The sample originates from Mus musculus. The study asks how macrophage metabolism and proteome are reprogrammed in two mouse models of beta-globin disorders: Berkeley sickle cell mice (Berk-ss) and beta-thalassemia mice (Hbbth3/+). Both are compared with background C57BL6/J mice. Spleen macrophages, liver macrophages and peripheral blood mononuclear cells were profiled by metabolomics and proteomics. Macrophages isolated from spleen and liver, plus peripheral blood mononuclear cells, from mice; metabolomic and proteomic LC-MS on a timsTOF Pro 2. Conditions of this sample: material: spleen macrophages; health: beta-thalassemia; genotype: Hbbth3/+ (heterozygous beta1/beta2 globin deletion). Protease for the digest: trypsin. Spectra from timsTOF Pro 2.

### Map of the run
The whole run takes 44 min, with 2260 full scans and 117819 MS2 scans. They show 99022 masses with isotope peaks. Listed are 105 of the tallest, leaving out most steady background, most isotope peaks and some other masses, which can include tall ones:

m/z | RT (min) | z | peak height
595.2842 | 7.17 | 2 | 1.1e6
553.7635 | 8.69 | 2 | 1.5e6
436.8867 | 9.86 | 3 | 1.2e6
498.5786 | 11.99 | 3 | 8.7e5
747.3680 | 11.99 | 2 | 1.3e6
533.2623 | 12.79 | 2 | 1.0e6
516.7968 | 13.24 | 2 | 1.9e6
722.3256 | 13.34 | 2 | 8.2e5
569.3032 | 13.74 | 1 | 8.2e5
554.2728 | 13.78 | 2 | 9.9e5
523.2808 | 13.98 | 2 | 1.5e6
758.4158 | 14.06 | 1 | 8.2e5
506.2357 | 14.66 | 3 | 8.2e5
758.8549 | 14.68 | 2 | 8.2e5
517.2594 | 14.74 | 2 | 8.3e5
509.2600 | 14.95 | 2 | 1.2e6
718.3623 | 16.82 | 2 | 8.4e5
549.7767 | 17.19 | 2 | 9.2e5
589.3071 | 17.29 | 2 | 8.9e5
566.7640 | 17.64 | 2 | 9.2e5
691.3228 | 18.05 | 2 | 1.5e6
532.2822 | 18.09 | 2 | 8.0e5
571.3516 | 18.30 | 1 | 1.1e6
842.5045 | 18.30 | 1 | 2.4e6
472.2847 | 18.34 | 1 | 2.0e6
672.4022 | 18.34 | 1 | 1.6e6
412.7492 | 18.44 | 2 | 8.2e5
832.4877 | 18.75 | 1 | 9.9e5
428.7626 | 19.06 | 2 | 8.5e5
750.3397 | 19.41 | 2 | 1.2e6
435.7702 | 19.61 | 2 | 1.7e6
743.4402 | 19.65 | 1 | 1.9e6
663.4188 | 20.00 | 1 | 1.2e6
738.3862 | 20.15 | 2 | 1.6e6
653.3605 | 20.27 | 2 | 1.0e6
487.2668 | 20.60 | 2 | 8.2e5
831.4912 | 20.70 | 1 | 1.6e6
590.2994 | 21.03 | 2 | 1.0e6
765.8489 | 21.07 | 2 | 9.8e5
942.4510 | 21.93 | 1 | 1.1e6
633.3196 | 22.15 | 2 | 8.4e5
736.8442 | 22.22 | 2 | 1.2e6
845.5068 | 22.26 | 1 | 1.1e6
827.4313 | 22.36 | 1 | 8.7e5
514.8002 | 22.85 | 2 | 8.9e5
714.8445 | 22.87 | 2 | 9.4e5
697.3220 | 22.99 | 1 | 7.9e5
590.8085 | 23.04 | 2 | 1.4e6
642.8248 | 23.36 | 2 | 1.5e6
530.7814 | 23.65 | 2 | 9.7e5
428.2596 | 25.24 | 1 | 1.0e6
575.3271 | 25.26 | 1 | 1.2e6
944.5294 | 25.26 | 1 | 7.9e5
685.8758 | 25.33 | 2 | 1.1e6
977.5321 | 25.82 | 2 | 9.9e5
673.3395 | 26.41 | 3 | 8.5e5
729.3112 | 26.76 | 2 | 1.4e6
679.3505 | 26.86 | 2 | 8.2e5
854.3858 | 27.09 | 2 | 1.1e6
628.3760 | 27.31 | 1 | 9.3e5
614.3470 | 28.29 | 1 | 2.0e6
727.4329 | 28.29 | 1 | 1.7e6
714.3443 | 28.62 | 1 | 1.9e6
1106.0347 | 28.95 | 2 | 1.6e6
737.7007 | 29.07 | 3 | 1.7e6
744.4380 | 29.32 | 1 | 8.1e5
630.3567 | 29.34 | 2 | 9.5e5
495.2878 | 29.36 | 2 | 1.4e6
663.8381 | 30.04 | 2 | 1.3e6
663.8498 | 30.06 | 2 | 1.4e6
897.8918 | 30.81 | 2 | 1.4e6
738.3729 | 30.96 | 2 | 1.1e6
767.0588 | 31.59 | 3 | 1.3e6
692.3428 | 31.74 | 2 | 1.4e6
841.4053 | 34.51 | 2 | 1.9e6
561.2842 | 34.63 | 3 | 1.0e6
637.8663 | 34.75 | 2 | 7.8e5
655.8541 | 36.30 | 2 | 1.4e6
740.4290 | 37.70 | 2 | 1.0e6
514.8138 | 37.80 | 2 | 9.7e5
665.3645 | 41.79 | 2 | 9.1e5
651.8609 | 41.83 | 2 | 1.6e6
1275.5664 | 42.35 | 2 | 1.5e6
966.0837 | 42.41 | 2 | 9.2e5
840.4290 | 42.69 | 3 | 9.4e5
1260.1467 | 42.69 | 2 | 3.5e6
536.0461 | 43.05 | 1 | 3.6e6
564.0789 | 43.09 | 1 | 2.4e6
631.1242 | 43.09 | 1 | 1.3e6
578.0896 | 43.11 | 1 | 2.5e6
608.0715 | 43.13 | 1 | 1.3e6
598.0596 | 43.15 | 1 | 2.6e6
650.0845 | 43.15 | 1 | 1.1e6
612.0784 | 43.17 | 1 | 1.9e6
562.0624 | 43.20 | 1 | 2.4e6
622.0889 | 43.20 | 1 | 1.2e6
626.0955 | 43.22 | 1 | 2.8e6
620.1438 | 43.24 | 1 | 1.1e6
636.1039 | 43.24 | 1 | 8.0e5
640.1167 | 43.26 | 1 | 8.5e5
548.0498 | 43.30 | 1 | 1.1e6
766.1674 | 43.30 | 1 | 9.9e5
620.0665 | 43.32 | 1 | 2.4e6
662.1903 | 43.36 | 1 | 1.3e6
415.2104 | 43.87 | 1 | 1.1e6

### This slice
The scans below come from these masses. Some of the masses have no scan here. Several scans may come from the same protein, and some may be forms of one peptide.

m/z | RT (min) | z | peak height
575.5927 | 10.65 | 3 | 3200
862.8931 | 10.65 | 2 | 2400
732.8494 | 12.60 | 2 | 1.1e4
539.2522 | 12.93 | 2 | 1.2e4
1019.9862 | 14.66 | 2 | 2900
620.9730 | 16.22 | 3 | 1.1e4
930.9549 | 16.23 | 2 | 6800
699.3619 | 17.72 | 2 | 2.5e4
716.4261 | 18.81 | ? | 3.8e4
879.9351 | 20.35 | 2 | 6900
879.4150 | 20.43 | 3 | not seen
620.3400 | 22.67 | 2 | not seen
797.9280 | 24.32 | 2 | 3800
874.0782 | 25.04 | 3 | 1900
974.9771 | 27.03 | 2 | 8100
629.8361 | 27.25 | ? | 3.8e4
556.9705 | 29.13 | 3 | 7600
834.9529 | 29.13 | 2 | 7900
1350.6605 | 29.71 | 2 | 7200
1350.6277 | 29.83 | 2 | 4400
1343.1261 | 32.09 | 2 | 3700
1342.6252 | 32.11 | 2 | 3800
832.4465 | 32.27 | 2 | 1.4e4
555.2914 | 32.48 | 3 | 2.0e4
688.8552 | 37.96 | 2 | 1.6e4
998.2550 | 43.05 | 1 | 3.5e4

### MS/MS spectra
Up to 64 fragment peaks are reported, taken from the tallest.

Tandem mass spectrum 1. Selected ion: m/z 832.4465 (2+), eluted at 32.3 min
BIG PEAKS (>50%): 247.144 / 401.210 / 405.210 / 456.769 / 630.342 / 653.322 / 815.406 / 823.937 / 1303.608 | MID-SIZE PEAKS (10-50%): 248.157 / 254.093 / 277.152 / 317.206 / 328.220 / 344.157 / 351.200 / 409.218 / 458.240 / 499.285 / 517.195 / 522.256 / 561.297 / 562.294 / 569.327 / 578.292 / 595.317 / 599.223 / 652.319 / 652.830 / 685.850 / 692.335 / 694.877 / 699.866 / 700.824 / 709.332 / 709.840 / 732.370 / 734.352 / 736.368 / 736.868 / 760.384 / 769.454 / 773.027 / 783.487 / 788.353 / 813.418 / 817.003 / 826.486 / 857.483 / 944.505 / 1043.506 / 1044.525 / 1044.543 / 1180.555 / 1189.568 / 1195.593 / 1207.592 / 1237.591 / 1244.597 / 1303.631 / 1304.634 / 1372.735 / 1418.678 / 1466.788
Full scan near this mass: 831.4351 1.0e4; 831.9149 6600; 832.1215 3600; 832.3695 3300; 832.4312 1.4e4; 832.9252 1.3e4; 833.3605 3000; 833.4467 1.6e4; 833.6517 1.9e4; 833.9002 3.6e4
Ions assigned: 401.210: y3 +PER, 783.487: y6 +LIR, 456.769: y7^2 +E, 630.342: y10^2 +FAE, 277.152: b2 +YL, 405.210: b3 +Q, 685.850: y11-NH3^2, 734.352: b6-H2O, 736.868: b12-NH3^2, 823.937: precursor-NH3^2
Candidate peptides:
1. YLQFAEELIRPER, probable
Protein: DNA replication licensing factor MCM6 (Mcm6, P97311)

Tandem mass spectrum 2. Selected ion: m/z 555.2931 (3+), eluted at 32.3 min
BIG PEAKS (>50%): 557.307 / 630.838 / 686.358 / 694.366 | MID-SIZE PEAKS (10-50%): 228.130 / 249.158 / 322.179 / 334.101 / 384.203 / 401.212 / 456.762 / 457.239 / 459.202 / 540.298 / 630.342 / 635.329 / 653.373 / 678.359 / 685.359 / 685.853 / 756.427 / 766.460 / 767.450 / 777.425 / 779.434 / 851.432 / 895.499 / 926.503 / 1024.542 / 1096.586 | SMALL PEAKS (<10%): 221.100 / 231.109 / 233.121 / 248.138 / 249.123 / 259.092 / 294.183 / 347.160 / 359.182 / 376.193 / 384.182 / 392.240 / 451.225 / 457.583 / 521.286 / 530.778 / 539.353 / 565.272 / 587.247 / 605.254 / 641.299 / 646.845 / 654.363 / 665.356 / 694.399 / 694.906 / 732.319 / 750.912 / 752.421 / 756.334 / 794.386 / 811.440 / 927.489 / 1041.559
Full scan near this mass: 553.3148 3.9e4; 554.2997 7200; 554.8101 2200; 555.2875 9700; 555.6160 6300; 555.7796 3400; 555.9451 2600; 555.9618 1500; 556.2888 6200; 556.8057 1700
Same neutral mass as scan 1, in a different charge state and at about the same time. The peaks in common include that scan's y3, y7^2 and y10^2.
Ions assigned: 401.212: y3 +PER, 557.307: y4 +R, 392.240: y6^2 +LI, 456.762: y7^2 +E, 1041.559: y8 +E, 521.286: y8^2, 630.342: y10^2 +FA, 694.366: y11^2 +Q, 750.912: y12^2 +L, 384.182: y3-NH3, 653.373: y5-NH3, 766.460: y6-NH3, 895.499: y7-NH3, 1024.542: y8-NH3, 685.359: y11-H2O^2, 685.853: y11-NH3^2, 249.158: a2, 259.092: internal-EE, 686.358: y11-NH3^2+i
Candidate peptides:
1. YLQFAEELIRPER, confident
Protein: DNA replication licensing factor MCM6 (Mcm6, P97311)

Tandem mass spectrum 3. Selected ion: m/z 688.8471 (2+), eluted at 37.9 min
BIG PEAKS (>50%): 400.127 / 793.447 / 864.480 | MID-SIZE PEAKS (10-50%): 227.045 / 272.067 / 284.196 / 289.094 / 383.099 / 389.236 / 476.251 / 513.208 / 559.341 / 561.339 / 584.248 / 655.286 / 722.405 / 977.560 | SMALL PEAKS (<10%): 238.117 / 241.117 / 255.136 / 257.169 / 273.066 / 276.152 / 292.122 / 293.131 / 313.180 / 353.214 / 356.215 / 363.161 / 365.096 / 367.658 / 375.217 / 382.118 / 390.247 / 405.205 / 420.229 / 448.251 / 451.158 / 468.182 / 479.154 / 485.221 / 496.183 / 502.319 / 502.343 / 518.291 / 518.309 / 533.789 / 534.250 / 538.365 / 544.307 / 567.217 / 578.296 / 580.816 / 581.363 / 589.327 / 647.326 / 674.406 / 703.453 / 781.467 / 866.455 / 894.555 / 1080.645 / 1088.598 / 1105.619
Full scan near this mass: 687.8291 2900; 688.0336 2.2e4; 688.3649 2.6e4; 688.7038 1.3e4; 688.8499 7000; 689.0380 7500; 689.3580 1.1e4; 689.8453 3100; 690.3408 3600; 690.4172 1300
Ions assigned: 276.152: y2 +EK, 389.236: y3 +L, 502.319: y4 +I, 559.341: y5 +G, 722.405: y6 +Y, 793.447: y7 +A, 864.480: y8 +A, 977.560: y9 +L, 1105.619: y10 +Q, 272.067: b2 +C(cam)Q(-nh3), 400.127: b3 +Q, 513.208: b4 +L, 584.248: b5 +A, 655.286: b6 +A, 1088.598: y10-NH3, 544.307: y10-H2O^2, 382.118: b3-H2O, 383.099: b3-NH3, 496.183: b4-NH3, 567.217: b5-NH3, 284.196: internal-GIL, 356.215: internal-ILE, 363.161: internal-AAYG
Candidate peptides:
1. C(cam)Q(-nh3)QLAAYGILEK, possible
2. C(cam)QQ(-nh3)LAAYGILEK, unlikely
Protein: COP9 signalosome complex subunit 4 (Cops4, O88544), if the peptide is right

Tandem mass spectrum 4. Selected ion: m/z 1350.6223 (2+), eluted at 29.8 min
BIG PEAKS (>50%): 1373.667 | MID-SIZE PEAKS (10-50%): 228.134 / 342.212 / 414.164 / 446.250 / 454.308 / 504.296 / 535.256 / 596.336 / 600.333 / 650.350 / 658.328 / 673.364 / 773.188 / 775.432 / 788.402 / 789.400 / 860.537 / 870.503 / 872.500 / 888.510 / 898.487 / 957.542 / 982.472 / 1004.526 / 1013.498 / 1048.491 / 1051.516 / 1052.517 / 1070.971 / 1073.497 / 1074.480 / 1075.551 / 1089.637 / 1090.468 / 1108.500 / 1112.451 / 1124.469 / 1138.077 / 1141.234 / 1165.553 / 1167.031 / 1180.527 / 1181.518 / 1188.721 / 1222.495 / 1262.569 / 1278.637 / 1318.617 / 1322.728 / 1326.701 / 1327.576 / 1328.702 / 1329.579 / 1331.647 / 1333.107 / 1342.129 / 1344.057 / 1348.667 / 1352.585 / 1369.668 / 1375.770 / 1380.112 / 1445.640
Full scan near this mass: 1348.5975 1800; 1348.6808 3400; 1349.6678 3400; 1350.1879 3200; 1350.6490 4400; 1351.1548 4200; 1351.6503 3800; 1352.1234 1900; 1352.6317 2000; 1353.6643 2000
Ions assigned: 788.402: y8, 1180.527: y22^2, 228.134: b2 +IN, 454.308: b4 +LI, 775.432: b7 +YGT, 888.510: b8 +I, 600.333: b5-NH3, 870.503: b8-H2O, 957.542: b9-H2O, 1318.617: precursor-CH4SO^2, 1342.129: precursor-NH3^2
Candidate peptides:
1. INLIYGTISDGC(cam)TEQSC(cam)PVM(ox)SGGPK, probable
Protein: MOB kinase activator 3A (Mob3a, Q8BSU7)

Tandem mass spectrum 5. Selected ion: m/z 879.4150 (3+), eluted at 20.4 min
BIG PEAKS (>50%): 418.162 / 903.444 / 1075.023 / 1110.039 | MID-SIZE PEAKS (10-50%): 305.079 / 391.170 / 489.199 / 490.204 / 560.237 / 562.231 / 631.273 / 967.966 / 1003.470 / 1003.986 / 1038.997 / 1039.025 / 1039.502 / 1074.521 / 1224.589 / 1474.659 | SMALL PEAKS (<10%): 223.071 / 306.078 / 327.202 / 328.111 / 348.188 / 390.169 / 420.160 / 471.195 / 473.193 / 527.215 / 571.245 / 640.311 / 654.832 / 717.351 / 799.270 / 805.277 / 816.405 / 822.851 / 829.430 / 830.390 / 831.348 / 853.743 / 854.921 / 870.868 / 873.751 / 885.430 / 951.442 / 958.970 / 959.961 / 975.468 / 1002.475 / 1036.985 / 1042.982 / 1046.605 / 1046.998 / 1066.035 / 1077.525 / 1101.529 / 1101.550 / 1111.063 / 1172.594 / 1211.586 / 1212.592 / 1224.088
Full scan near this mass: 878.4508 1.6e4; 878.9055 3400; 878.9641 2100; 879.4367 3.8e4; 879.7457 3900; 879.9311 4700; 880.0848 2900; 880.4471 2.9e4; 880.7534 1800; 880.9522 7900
Ions assigned: 654.832: y11^2, 854.921: y16^2, 903.444: y17^2 +P, 967.966: y18^2 +E, 1003.470: y19^2 +A, 1038.997: y20^2 +A, 1074.521: y21^2 +A, 1110.039: y22^2 +A, 1224.088: y24^2 +DL, 305.079: b2 +(ac)-M(ox)D, 418.162: b3 +L, 489.199: b4 +A, 560.237: b5 +A, 631.273: b6 +A, 831.348: b8 +AE, 958.970: y18-H2O^2, 1101.529: y22-NH3^2, 471.195: b4-H2O, 390.169: a3, 873.751: precursor-NH3^3, 327.202: internal-LAAA, 1039.502: y20^2+i, 1075.023: y21^2+i, 1224.589: y24^2+i
Candidate peptides:
1. (ac)-M(ox)DLAAAAEPGAGSQHPEVRDEVAEK, probable
Protein: DNA replication licensing factor MCM6 (Mcm6, P97311)

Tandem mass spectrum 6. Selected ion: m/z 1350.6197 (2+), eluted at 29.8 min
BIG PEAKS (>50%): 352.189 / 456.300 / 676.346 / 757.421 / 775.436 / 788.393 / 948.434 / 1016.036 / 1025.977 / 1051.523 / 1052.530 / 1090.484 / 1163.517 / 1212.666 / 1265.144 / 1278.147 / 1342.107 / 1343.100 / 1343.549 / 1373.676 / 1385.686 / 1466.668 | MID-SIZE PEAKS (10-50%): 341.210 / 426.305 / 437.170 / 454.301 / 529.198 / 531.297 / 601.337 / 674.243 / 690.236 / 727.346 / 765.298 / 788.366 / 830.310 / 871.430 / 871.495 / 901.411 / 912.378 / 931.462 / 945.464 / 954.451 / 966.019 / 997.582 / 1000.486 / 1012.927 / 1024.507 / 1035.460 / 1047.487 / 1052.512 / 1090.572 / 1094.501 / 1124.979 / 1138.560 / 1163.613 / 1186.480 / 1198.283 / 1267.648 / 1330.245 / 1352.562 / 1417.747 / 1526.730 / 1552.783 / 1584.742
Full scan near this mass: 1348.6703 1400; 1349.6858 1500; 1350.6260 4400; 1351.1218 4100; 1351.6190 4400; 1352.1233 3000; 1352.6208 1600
The same precursor as scan 4 and at about the same time. Recurring here: that scan's b4, b7 and y8.
Ions assigned: 788.393: y8, 948.434: y9 +C(cam), 1035.460: y10 +S, 1163.517: y11 +Q, 454.301: b4, 775.436: b7 +YGT, 1090.572: b10 +ISD, 757.421: b7-H2O, 871.495: b8-NH3, 426.305: a4, 1342.107: precursor-NH3^2
Candidate peptides:
1. INLIYGTISDGC(cam)TEQSC(cam)PVM(ox)SGGPK, probable
Protein: MOB kinase activator 3A (Mob3a, Q8BSU7)

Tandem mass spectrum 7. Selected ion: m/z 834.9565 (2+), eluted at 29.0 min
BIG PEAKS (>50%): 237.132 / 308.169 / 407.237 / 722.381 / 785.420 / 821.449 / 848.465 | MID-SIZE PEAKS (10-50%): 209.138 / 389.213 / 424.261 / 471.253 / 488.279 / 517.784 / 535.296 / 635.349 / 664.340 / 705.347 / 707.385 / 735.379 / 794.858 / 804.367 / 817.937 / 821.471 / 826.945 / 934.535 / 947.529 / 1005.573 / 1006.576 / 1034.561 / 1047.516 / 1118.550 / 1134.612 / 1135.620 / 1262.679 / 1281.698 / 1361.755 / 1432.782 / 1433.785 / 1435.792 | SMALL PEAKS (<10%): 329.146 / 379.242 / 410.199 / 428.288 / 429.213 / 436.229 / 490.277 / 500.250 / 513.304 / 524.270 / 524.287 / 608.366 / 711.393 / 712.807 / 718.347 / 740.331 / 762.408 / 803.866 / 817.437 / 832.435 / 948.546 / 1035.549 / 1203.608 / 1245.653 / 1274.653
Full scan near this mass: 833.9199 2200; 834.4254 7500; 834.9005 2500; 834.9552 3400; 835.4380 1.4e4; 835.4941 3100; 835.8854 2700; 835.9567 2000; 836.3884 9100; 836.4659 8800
Ions assigned: 389.213: y3 +NQK, 488.279: y4 +V, 635.349: y5 +F, 722.381: y6 +S, 821.449: y7 +V, 934.535: y8 +I, 1005.573: y9 +A, 1134.612: y10 +E, 1262.679: y11 +Q, 1432.782: y13 +AV, 785.420: y14^2 +H, 237.132: b2 +VH, 308.169: b3 +A, 407.237: b4 +V, 535.296: b5 +Q, 664.340: b6 +E, 735.379: b7 +A, 848.465: b8 +I, 947.529: b9 +V, 1034.561: b10 +S, 517.784: b10^2, 471.253: y4-NH3, 705.347: y6-NH3, 1245.653: y11-NH3, 718.347: b7-NH3, 209.138: a2, 379.242: a4, 707.385: a7, 329.146: internal-QEA, 436.229: internal-HAVQ, 1006.576: y9+i, 1135.620: y10+i, 1433.785: y13+i
Candidate peptides:
1. VHAVQEAIVSFVNQK, confident
Protein: Gamma-parvin (Parvg, Q9ERD8)

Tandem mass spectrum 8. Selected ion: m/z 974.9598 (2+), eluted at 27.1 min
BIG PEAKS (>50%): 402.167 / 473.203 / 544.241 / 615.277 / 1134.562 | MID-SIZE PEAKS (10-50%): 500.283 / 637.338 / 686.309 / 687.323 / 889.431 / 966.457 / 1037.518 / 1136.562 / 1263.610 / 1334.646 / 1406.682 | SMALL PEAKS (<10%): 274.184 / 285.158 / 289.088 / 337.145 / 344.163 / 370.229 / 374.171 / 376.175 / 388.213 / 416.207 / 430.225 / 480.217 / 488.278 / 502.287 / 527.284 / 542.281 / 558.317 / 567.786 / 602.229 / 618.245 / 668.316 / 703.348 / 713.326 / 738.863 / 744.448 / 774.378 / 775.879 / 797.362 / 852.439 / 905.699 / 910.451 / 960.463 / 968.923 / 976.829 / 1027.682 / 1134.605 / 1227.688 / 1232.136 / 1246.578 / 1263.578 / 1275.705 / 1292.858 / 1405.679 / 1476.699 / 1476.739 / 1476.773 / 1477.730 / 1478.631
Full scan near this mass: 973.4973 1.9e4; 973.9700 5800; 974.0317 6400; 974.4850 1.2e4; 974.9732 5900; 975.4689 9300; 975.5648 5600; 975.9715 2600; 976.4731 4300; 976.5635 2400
Ions assigned: 274.184: y2 +VR, 500.283: y4 +PE, 637.338: y5 +H, 852.439: y7 +SQ, 1037.518: y10 +GAG, 1134.562: y11 +P, 567.786: y11^2, 1263.610: y12 +E, 1334.646: y13 +A, 1405.679: y14 +A, 703.348: y14^2, 1476.699: y15 +A, 738.863: y15^2, 774.378: y16^2 +A, 289.088: b2 +(ac)-MD, 402.167: b3 +L, 473.203: b4 +A, 544.241: b5 +A, 615.277: b6 +A, 686.309: b7 +A, 1246.578: y12-NH3, 668.316: b7-H2O, 797.362: b8-H2O, 374.171: a3, 966.457: precursor-NH3^2, 1406.682: y14+i
Candidate peptides:
1. (ac)-MDLAAAAEPGAGSQHPEVR, confident
Protein: DNA replication licensing factor MCM6 (Mcm6, P97311)

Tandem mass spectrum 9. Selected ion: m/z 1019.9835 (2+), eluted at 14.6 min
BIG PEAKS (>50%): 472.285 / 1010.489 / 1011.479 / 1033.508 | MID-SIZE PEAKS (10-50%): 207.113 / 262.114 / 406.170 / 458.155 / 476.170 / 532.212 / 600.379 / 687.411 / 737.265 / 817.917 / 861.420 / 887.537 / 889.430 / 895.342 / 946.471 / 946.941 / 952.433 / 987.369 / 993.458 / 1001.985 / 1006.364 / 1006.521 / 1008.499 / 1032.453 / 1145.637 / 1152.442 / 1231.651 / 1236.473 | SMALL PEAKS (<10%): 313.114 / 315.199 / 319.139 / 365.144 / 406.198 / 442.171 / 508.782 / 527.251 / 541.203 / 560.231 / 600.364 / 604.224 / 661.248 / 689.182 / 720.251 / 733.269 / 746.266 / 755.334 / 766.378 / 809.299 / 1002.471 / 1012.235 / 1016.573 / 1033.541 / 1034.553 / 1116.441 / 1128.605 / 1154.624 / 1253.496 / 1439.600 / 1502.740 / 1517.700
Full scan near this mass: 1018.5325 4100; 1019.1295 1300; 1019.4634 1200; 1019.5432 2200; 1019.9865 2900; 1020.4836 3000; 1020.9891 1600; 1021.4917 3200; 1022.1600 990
Ions assigned: 472.285: y4, 600.379: y5 +K, 687.411: y6 +S, 887.537: y8 +TV, 1016.573: y9 +E, 508.782: y9^2, 1231.651: y11 +SQ, 889.430: y17^2, 946.471: y18^2 +N, 262.114: b2 +FN, 319.139: b3 +G, 406.170: b4 +S, 737.265: b7 +SED, 895.342: b9 +AS, 1152.442: b11 +QE, 1253.496: b12 +T, 1439.600: b14 +VS, 476.170: b5-NH3, 604.224: b6-H2O, 720.251: b7-NH3, 1006.364: b10-NH3, 1236.473: b12-NH3, 1011.479: precursor-NH3^2, 315.199: internal-VSK
Candidate peptides:
1. FNGSSEDASQETVSKPSLR, confident
Protein: DNA replication licensing factor MCM6 (Mcm6, P97311)

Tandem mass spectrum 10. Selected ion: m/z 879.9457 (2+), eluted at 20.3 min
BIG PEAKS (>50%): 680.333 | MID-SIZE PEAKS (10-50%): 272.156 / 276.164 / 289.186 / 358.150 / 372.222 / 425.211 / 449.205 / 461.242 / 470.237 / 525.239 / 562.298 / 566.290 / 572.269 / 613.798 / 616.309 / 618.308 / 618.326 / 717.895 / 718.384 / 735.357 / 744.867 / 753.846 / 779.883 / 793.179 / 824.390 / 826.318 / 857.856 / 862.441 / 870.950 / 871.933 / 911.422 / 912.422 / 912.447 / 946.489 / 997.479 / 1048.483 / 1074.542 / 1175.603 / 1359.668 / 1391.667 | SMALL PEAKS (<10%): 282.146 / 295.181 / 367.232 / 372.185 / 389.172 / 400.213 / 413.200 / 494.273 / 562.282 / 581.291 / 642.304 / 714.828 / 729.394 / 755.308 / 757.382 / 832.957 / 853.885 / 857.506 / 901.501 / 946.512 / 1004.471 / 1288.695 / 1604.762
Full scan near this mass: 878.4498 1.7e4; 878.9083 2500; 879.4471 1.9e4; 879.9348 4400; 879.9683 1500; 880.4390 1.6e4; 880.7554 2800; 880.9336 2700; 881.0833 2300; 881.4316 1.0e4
Ions assigned: 461.242: y4, 562.298: y5 +T, 824.390: y7 +FD, 911.422: y8 +S, 1048.483: y9 +H, 581.291: y10^2 +L, 1359.668: y12 +PT, 680.333: y12^2, 779.883: y14^2 +AQ, 272.156: b3 +SIA, 400.213: b4 +Q, 735.357: y13-H2O^2, 372.222: a4, 870.950: precursor-H2O^2
Candidate peptides:
1. SIAQPTLHSFDTAQSR, confident
Protein: Regulator of G-protein signaling 18 (Rgs18, Q99PG4)

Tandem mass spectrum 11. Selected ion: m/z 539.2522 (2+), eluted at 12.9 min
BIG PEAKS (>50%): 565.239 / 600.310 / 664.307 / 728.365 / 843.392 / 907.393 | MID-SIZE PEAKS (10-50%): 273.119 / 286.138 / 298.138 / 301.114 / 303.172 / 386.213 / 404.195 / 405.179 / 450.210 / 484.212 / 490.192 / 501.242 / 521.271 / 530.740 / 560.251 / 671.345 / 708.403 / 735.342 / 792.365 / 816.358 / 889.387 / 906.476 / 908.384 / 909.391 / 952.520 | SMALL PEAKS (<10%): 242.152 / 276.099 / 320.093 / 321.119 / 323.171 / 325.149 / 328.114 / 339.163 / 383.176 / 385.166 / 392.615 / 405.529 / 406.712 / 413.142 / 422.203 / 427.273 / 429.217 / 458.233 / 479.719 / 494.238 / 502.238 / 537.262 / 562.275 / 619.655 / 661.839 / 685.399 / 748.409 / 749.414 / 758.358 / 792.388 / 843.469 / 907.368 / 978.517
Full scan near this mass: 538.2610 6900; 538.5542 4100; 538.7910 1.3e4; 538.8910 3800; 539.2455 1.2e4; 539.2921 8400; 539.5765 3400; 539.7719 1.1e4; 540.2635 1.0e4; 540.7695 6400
Ions assigned: 303.172: y3 +GAR, 450.210: y4 +M(ox), 565.239: y5 +D, 664.307: y6 +V, 735.342: y7 +A, 792.365: y8 +G, 907.393: y9 +D, 286.138: b3 +GLD, 386.213: y4-CH4SO, 501.242: y5-CH4SO, 600.310: y6-CH4SO, 671.345: y7-CH4SO, 728.365: y8-CH4SO, 843.392: y9-CH4SO, 889.387: y9-H2O, 325.149: b4-H2O, 530.740: precursor-NH3^2, 276.099: internal-M(ox)GA, 320.093: internal-DM(ox)G
Candidate peptides:
1. GLDGAVDM(ox)GAR, confident
Protein: Aldehyde dehydrogenase family 16 member A1 (Aldh16a1, Q571I9)

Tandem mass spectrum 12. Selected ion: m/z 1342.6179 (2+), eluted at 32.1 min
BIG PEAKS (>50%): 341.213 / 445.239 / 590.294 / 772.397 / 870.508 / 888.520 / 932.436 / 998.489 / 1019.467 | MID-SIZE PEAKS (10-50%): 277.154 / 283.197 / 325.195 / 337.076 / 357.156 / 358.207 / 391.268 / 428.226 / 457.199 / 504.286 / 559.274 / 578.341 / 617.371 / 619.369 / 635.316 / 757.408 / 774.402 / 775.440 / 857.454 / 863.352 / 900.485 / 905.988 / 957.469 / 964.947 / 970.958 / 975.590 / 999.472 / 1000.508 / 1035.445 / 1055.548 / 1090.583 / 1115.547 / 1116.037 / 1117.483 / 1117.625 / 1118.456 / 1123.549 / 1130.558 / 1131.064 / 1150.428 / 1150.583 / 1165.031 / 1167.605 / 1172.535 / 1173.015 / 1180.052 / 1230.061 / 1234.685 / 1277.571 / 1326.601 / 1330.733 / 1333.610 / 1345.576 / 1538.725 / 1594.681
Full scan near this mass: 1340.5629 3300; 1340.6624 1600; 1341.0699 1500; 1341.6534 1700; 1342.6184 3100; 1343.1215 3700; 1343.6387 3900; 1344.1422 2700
Compared with scan 6, the neutral mass is about 16.00 Da lighter. Shared peaks include scan 6's b7 and b10. Shifted by that mass: scan 6's y8 to 772.397, y9 to 932.436, y10 to 1019.467.
Ions assigned: 358.207: y4, 445.239: y5 +S, 772.397: y8 +PVM, 932.436: y9 +C(cam), 1019.467: y10 +S, 1594.681: y15, 1172.535: y22^2, 341.213: b3 +INL, 617.371: b5 +IY, 775.440: b7 +GT, 888.520: b8 +I, 1090.583: b10 +SD, 1277.571: y24-NH3^2, 870.508: b8-H2O, 1130.558: b11-NH3, 1333.610: precursor-H2O^2, 277.154: internal-IY, 504.286: internal-NLIY
Candidate peptides:
1. INLIYGTISDGC(cam)TEQSC(cam)PVMSGGPK, probable
Protein: MOB kinase activator 3A (Mob3a, Q8BSU7)

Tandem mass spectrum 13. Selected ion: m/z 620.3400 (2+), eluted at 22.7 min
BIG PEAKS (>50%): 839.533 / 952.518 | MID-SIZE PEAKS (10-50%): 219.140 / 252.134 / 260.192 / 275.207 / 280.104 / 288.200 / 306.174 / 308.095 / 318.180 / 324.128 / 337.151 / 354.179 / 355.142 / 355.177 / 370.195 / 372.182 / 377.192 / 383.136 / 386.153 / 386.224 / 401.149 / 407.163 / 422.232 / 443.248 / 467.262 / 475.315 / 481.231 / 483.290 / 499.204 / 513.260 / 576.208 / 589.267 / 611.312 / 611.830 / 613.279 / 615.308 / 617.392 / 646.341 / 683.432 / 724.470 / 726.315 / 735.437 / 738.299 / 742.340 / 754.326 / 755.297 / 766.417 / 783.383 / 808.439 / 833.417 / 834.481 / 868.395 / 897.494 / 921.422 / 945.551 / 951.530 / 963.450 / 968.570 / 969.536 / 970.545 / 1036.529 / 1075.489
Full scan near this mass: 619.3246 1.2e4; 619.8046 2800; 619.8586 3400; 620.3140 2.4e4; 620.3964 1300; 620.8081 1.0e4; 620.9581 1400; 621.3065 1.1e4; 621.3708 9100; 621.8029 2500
Ions assigned: 260.192: y2 +LK, 839.533: y7, 968.570: y8 +E, 401.149: b3 +C(pyrocam)KE, 754.326: b6 +PQQ, 383.136: b3-H2O, 963.450: b8-NH3, 611.830: precursor-NH3^2
Candidate peptides:
1. C(pyrocam)KEPQQIILK, possible
Protein: Regulator of G-protein signaling 18 (Rgs18, Q99PG4), if the peptide is right

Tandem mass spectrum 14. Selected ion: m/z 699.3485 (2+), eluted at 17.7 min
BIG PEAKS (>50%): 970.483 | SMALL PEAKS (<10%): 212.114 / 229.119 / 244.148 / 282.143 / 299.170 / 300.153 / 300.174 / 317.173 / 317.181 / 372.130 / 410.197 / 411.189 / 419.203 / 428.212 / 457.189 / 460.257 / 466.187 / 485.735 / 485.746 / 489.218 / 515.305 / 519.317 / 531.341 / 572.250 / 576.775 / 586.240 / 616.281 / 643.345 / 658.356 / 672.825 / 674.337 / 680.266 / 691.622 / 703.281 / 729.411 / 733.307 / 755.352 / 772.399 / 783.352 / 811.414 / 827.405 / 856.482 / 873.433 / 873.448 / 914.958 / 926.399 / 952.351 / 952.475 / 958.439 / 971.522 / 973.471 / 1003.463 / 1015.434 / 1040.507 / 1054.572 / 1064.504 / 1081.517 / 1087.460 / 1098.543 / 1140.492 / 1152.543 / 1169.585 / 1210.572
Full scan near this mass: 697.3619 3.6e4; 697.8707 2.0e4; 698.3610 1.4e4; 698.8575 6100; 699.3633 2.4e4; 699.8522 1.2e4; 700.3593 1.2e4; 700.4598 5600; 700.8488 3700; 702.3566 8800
Ions assigned: 643.345: y5, 873.433: y7 +TE, 970.483: y8 +P, 485.746: y8^2, 1098.543: y9 +Q, 1169.585: y10 +A, 229.119: b2 +EV, 300.153: b3 +A, 428.212: b4 +Q, 755.352: b7 +PTE, 952.475: y8-H2O, 1081.517: y9-NH3, 1152.543: y10-NH3, 576.775: y10-NH3^2, 282.143: b3-H2O, 410.197: b4-H2O, 411.189: b4-NH3, 299.170: internal-VAQ, 586.240: internal-PTEEE
Candidate peptides:
1. EVAQPTEEELPR, probable
Protein: Gamma-parvin (Parvg, Q9ERD8)

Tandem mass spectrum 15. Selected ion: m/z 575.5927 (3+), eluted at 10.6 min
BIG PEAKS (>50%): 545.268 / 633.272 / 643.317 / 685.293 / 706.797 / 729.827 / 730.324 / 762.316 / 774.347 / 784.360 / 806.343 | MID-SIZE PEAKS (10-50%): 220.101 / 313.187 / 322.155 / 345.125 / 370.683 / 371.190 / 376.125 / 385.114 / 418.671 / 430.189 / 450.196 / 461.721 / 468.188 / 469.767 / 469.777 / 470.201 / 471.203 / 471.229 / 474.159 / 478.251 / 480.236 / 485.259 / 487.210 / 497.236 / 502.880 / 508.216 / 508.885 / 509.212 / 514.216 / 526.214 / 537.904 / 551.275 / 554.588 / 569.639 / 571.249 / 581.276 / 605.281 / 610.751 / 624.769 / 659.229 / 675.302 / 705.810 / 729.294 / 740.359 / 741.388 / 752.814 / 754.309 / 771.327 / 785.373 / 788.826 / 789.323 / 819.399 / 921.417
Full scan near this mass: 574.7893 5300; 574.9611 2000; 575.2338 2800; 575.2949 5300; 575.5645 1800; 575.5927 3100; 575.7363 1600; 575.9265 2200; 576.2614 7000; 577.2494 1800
Ions assigned: 470.201: y3 +C(cam)YK, 571.249: y4 +T, 685.293: y5 +N, 784.360: y6 +V, 921.417: y7 +H, 633.272: y11^2, 706.797: y12^2 +M(ox), 514.216: y13^3 +Q, 806.343: y14^2 +A, 313.187: b3 +IAQ, 471.203: b9^2, 624.769: y11-NH3^2, 762.316: y13-NH3^2, 774.347: y14-CH4SO^2, 376.125: internal-NTC(cam)
Candidate peptides:
1. IAQM(ox)GSEAHVNTC(cam)YK, confident
Protein: MOB kinase activator 3A (Mob3a, Q8BSU7)

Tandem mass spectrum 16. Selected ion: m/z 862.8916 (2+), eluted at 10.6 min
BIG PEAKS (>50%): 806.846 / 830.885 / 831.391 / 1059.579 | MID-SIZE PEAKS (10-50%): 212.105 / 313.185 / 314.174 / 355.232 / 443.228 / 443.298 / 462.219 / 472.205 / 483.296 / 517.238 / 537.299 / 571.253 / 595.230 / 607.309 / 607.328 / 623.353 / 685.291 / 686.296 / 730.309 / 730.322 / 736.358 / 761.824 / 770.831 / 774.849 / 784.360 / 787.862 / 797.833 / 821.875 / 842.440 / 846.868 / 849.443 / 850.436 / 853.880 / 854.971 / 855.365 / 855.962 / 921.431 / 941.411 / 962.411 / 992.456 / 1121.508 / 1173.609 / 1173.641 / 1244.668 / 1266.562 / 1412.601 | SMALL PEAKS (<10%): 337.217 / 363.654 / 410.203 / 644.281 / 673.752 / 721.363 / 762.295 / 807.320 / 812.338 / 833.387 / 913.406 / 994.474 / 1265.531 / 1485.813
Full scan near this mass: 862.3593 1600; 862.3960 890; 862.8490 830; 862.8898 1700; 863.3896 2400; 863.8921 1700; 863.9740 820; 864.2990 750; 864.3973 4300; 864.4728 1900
The same neutral mass as scan 15, at another charge and at about the same time. Shared peaks include that scan's b3, y4, y5, y6 and y7.
Ions assigned: 571.253: y4, 685.291: y5 +N, 784.360: y6 +V, 921.431: y7 +H, 992.456: y8 +A, 1121.508: y9 +E, 1412.601: y12 +M(ox)GS, 770.831: y13^2 +Q, 313.185: b3 +IAQ, 517.238: b5 +M(ox)G, 941.411: b9, 761.824: y13-H2O^2, 797.833: y14-NH3^2, 830.885: precursor-CH4SO^2, 853.880: precursor-H2O^2, 831.391: precursor-CH4SO^2+i
Candidate peptides:
1. IAQM(ox)GSEAHVNTC(cam)YK, confident
Protein: MOB kinase activator 3A (Mob3a, Q8BSU7)

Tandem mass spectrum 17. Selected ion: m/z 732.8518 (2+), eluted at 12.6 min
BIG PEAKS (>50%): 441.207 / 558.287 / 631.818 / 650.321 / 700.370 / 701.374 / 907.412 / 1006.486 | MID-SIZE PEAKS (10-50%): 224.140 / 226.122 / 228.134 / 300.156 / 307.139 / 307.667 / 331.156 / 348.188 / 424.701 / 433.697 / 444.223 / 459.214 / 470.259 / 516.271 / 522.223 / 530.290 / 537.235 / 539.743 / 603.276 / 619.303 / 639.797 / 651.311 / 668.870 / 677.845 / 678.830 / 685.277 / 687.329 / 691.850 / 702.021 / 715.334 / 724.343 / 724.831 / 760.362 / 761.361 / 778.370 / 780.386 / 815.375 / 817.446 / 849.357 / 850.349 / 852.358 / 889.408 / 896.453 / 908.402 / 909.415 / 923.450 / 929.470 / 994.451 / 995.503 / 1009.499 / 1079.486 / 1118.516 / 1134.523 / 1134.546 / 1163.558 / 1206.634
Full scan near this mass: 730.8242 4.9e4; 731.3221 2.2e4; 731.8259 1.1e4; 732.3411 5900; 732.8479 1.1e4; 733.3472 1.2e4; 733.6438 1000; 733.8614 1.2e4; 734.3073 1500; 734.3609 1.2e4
Ions assigned: 307.139: y2 +C(cam)K, 537.235: y4 +TE, 650.321: y5 +L, 778.370: y6 +Q, 907.412: y7 +E, 1006.486: y8 +V, 1134.546: y9 +Q, 631.818: y10^2 +K, 331.156: b3 +SDK, 459.214: b4 +Q, 558.287: b5 +V, 687.329: b6 +E, 815.375: b7 +Q, 760.362: y6-H2O, 761.361: y6-NH3, 889.408: y7-H2O, 441.207: b4-H2O, 530.290: a5, 724.343: precursor-NH3^2, 228.134: internal-QV, 470.259: internal-VEQL
Candidate peptides:
1. SDKQVEQLTEC(cam)K, confident
Protein: Gamma-parvin (Parvg, Q9ERD8)

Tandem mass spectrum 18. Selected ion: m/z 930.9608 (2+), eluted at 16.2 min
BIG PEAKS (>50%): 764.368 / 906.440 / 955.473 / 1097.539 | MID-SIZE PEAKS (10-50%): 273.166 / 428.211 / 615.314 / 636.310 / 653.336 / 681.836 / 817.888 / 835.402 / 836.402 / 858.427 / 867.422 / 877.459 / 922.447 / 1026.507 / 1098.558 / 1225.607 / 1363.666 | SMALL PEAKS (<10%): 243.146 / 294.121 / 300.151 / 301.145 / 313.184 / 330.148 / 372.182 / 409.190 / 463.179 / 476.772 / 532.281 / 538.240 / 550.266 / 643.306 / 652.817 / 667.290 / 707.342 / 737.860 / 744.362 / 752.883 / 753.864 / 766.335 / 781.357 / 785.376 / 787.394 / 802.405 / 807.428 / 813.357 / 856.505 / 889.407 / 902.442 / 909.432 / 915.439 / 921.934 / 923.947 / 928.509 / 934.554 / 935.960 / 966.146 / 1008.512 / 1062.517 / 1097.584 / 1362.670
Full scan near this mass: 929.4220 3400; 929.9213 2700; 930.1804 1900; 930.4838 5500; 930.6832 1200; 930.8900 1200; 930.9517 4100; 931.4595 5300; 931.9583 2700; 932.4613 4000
Ions assigned: 615.314: y6, 858.427: y8 +GW, 955.473: y9 +P, 1026.507: y10 +A, 1097.539: y11 +A, 1225.607: y12 +Q, 1362.670: y13 +H, 681.836: y13^2, 752.883: y15^2 +AA, 902.442: y18^2 +AVE, 428.211: b5, 636.310: b7 +AH, 764.368: b8 +Q, 835.402: b9 +A, 906.440: b10 +A, 1008.512: y10-H2O, 744.362: y15-NH3^2, 889.407: b10-NH3, 643.306: b14-H2O^2, 922.447: precursor-NH3^2, 836.402: b9+i
Candidate peptides:
1. GAVEAAHQAAPGWGAQSPR, confident
Protein: Aldehyde dehydrogenase family 16 member A1 (Aldh16a1, Q571I9)

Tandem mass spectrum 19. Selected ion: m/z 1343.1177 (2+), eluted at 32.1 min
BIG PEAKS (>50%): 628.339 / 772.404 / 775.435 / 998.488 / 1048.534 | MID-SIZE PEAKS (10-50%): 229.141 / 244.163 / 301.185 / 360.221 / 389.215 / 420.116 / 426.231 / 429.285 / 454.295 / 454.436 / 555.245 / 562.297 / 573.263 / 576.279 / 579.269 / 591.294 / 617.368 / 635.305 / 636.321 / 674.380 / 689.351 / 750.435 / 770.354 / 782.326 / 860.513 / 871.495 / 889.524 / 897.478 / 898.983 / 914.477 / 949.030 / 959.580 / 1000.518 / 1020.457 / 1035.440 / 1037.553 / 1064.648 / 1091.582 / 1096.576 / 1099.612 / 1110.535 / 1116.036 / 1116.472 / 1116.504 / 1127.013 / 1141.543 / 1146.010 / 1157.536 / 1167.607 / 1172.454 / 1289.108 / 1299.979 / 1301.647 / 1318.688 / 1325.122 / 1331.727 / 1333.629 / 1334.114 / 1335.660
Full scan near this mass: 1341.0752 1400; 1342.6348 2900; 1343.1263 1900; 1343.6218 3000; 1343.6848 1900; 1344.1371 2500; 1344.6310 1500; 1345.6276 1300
Ions assigned: 244.163: y2 +PK, 301.185: y3 +G, 576.279: y6 +MSG, 772.404: y8 +PV, 454.295: b4, 617.368: b5 +Y, 674.380: b6 +G, 775.435: b7 +T, 871.495: b8-NH3, 1333.629: precursor-H2O^2, 1334.114: precursor-NH3^2, 420.116: internal-SDGC(cam)
Candidate peptides:
1. INLIYGTISDGC(cam)TEQSC(cam)PVMSGGPK via the M+1 peak, possible
2. INLIYGTISDGC(cam)TEQ(deam)SC(cam)PVMSGGPK, unlikely
Protein: MOB kinase activator 3A (Mob3a, Q8BSU7), if the peptide is right

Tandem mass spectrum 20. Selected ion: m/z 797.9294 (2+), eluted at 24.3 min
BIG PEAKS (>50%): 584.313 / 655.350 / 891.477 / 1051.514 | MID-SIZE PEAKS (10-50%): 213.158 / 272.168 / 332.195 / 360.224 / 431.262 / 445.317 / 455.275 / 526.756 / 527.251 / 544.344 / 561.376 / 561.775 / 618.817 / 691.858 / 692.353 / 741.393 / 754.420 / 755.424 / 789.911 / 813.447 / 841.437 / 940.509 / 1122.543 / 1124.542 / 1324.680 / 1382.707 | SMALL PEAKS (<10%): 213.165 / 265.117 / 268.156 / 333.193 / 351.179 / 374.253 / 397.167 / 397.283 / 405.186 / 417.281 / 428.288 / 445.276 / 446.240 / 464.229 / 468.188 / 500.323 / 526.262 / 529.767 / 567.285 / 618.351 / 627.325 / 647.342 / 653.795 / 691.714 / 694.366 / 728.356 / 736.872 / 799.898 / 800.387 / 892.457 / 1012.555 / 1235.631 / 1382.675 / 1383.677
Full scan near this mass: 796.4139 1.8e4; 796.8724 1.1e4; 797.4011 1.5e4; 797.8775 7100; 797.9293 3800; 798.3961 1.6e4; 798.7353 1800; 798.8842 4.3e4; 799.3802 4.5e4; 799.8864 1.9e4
Ions assigned: 272.168: y2 +PR, 584.313: y5 +PTN, 655.350: y6 +A, 754.420: y7 +V, 891.477: y8 +H, 446.240: y8^2, 1051.514: y9 +C(cam), 526.262: y9^2, 1122.543: y10 +A, 561.775: y10^2, 1235.631: y11 +L, 1382.707: y12 +F, 691.858: y12^2, 741.393: y13^2 +V, 213.158: b2 +LV, 360.224: b3 +F, 544.344: b5 +LA, 841.437: b7 +C(cam)H, 940.509: b8 +V, 567.285: y5-NH3, 813.447: a7, 332.195: internal-FLA, 397.167: internal-C(cam)HV, 431.262: internal-VFLA
Candidate peptides:
1. LVFLAC(cam)HVAPTNPR, confident
Protein: DNA replication licensing factor MCM6 (Mcm6, P97311)

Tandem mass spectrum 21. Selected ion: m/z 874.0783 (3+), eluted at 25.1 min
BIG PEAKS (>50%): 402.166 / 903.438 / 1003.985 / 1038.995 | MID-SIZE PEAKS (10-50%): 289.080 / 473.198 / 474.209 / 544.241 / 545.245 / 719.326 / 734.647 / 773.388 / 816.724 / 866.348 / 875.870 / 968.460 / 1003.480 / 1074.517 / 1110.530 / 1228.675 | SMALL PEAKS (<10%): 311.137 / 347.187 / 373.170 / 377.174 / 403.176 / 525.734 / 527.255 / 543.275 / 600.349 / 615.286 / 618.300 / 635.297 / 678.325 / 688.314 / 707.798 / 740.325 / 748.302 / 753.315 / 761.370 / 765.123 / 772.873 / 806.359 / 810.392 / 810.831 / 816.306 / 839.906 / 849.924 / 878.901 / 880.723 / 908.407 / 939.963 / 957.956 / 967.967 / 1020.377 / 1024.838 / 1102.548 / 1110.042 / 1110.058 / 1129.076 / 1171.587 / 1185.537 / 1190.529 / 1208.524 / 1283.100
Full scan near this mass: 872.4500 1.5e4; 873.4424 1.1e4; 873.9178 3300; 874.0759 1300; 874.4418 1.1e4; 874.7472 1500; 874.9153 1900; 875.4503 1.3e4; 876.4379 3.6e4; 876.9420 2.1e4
Relative to scan 5, the neutral mass is about 16.01 Da lighter. Recurring here: that scan's y17^2, y18^2, y19^2, y20^2, y21^2 and y22^2. Shifted by that mass: scan 5's b4 to 473.198.
Ions assigned: 347.187: y3 +AEK, 1171.587: y10, 903.438: y17^2, 967.967: y18^2 +E, 1003.480: y19^2 +A, 1038.995: y20^2 +A, 1074.517: y21^2 +A, 1110.042: y22^2 +A, 289.080: b2 +(ac)-MD, 402.166: b3 +L, 473.198: b4 +A, 544.241: b5 +A, 615.286: b6 +A, 878.901: b18-H2O^2
Candidate peptides:
1. (ac)-MDLAAAAEPGAGSQHPEVRDEVAEK, probable
Protein: DNA replication licensing factor MCM6 (Mcm6, P97311)

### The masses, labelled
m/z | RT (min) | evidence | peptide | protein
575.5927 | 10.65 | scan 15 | IAQM(ox)GSEAHVNTC(cam)YK | Mob3a
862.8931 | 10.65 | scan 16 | IAQM(ox)GSEAHVNTC(cam)YK | Mob3a
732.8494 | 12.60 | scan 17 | SDKQVEQLTEC(cam)K | Parvg
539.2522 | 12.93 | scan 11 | GLDGAVDM(ox)GAR | Aldh16a1
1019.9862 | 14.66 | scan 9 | FNGSSEDASQETVSKPSLR | Mcm6
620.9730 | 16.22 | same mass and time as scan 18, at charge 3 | GAVEAAHQAAPGWGAQSPR | Aldh16a1
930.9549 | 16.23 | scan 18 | GAVEAAHQAAPGWGAQSPR | Aldh16a1
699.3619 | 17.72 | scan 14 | EVAQPTEEELPR | Parvg
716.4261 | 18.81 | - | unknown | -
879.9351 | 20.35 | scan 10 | SIAQPTLHSFDTAQSR | Rgs18
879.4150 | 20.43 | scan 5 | (ac)-M(ox)DLAAAAEPGAGSQHPEVRDEVAEK | Mcm6
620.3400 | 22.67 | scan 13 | C(pyrocam)KEPQQIILK (only a guess) | Rgs18, if the peptide is right
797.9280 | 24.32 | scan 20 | LVFLAC(cam)HVAPTNPR | Mcm6
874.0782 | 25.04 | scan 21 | (ac)-MDLAAAAEPGAGSQHPEVRDEVAEK | Mcm6
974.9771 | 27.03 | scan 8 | (ac)-MDLAAAAEPGAGSQHPEVR | Mcm6
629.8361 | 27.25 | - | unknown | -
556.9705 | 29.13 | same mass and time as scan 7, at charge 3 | VHAVQEAIVSFVNQK | Parvg
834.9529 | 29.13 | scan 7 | VHAVQEAIVSFVNQK | Parvg
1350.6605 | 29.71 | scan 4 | INLIYGTISDGC(cam)TEQSC(cam)PVM(ox)SGGPK | Mob3a
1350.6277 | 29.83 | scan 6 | INLIYGTISDGC(cam)TEQSC(cam)PVM(ox)SGGPK | Mob3a
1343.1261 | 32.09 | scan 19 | INLIYGTISDGC(cam)TEQSC(cam)PVMSGGPK via the M+1 peak (uncertain) | Mob3a, if the peptide is right
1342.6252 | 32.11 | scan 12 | INLIYGTISDGC(cam)TEQSC(cam)PVMSGGPK | Mob3a
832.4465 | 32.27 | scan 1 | YLQFAEELIRPER | Mcm6
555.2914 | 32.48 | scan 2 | YLQFAEELIRPER | Mcm6
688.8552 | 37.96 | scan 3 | C(cam)Q(-nh3)QLAAYGILEK (uncertain) | Cops4, if the peptide is right
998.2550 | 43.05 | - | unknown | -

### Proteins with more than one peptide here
- Scans 1, 2, 5, 8, 9, 20 and 21: 5 peptides of DNA replication licensing factor MCM6 (Mcm6, P97311). These scans cover residues 1-25, 46-58, 296-309 and 696-714 of its 821 residues.
- Scans 4, 6, 12, 15 and 16: 2 peptides of MOB kinase activator 3A (Mob3a, Q8BSU7). These scans cover residues 72-96 and 174-188 of its 217 residues. Scan 19 may belong here too.
- Scans 7, 14 and 17: 3 peptides of Gamma-parvin (Parvg, Q9ERD8). These scans cover residues 15-26, 176-187 and 209-223 of its 331 residues.
- Scans 11 and 18: 2 peptides of Aldehyde dehydrogenase family 16 member A1 (Aldh16a1, Q571I9). These scans cover residues 335-345 and 568-586 of its 802 residues.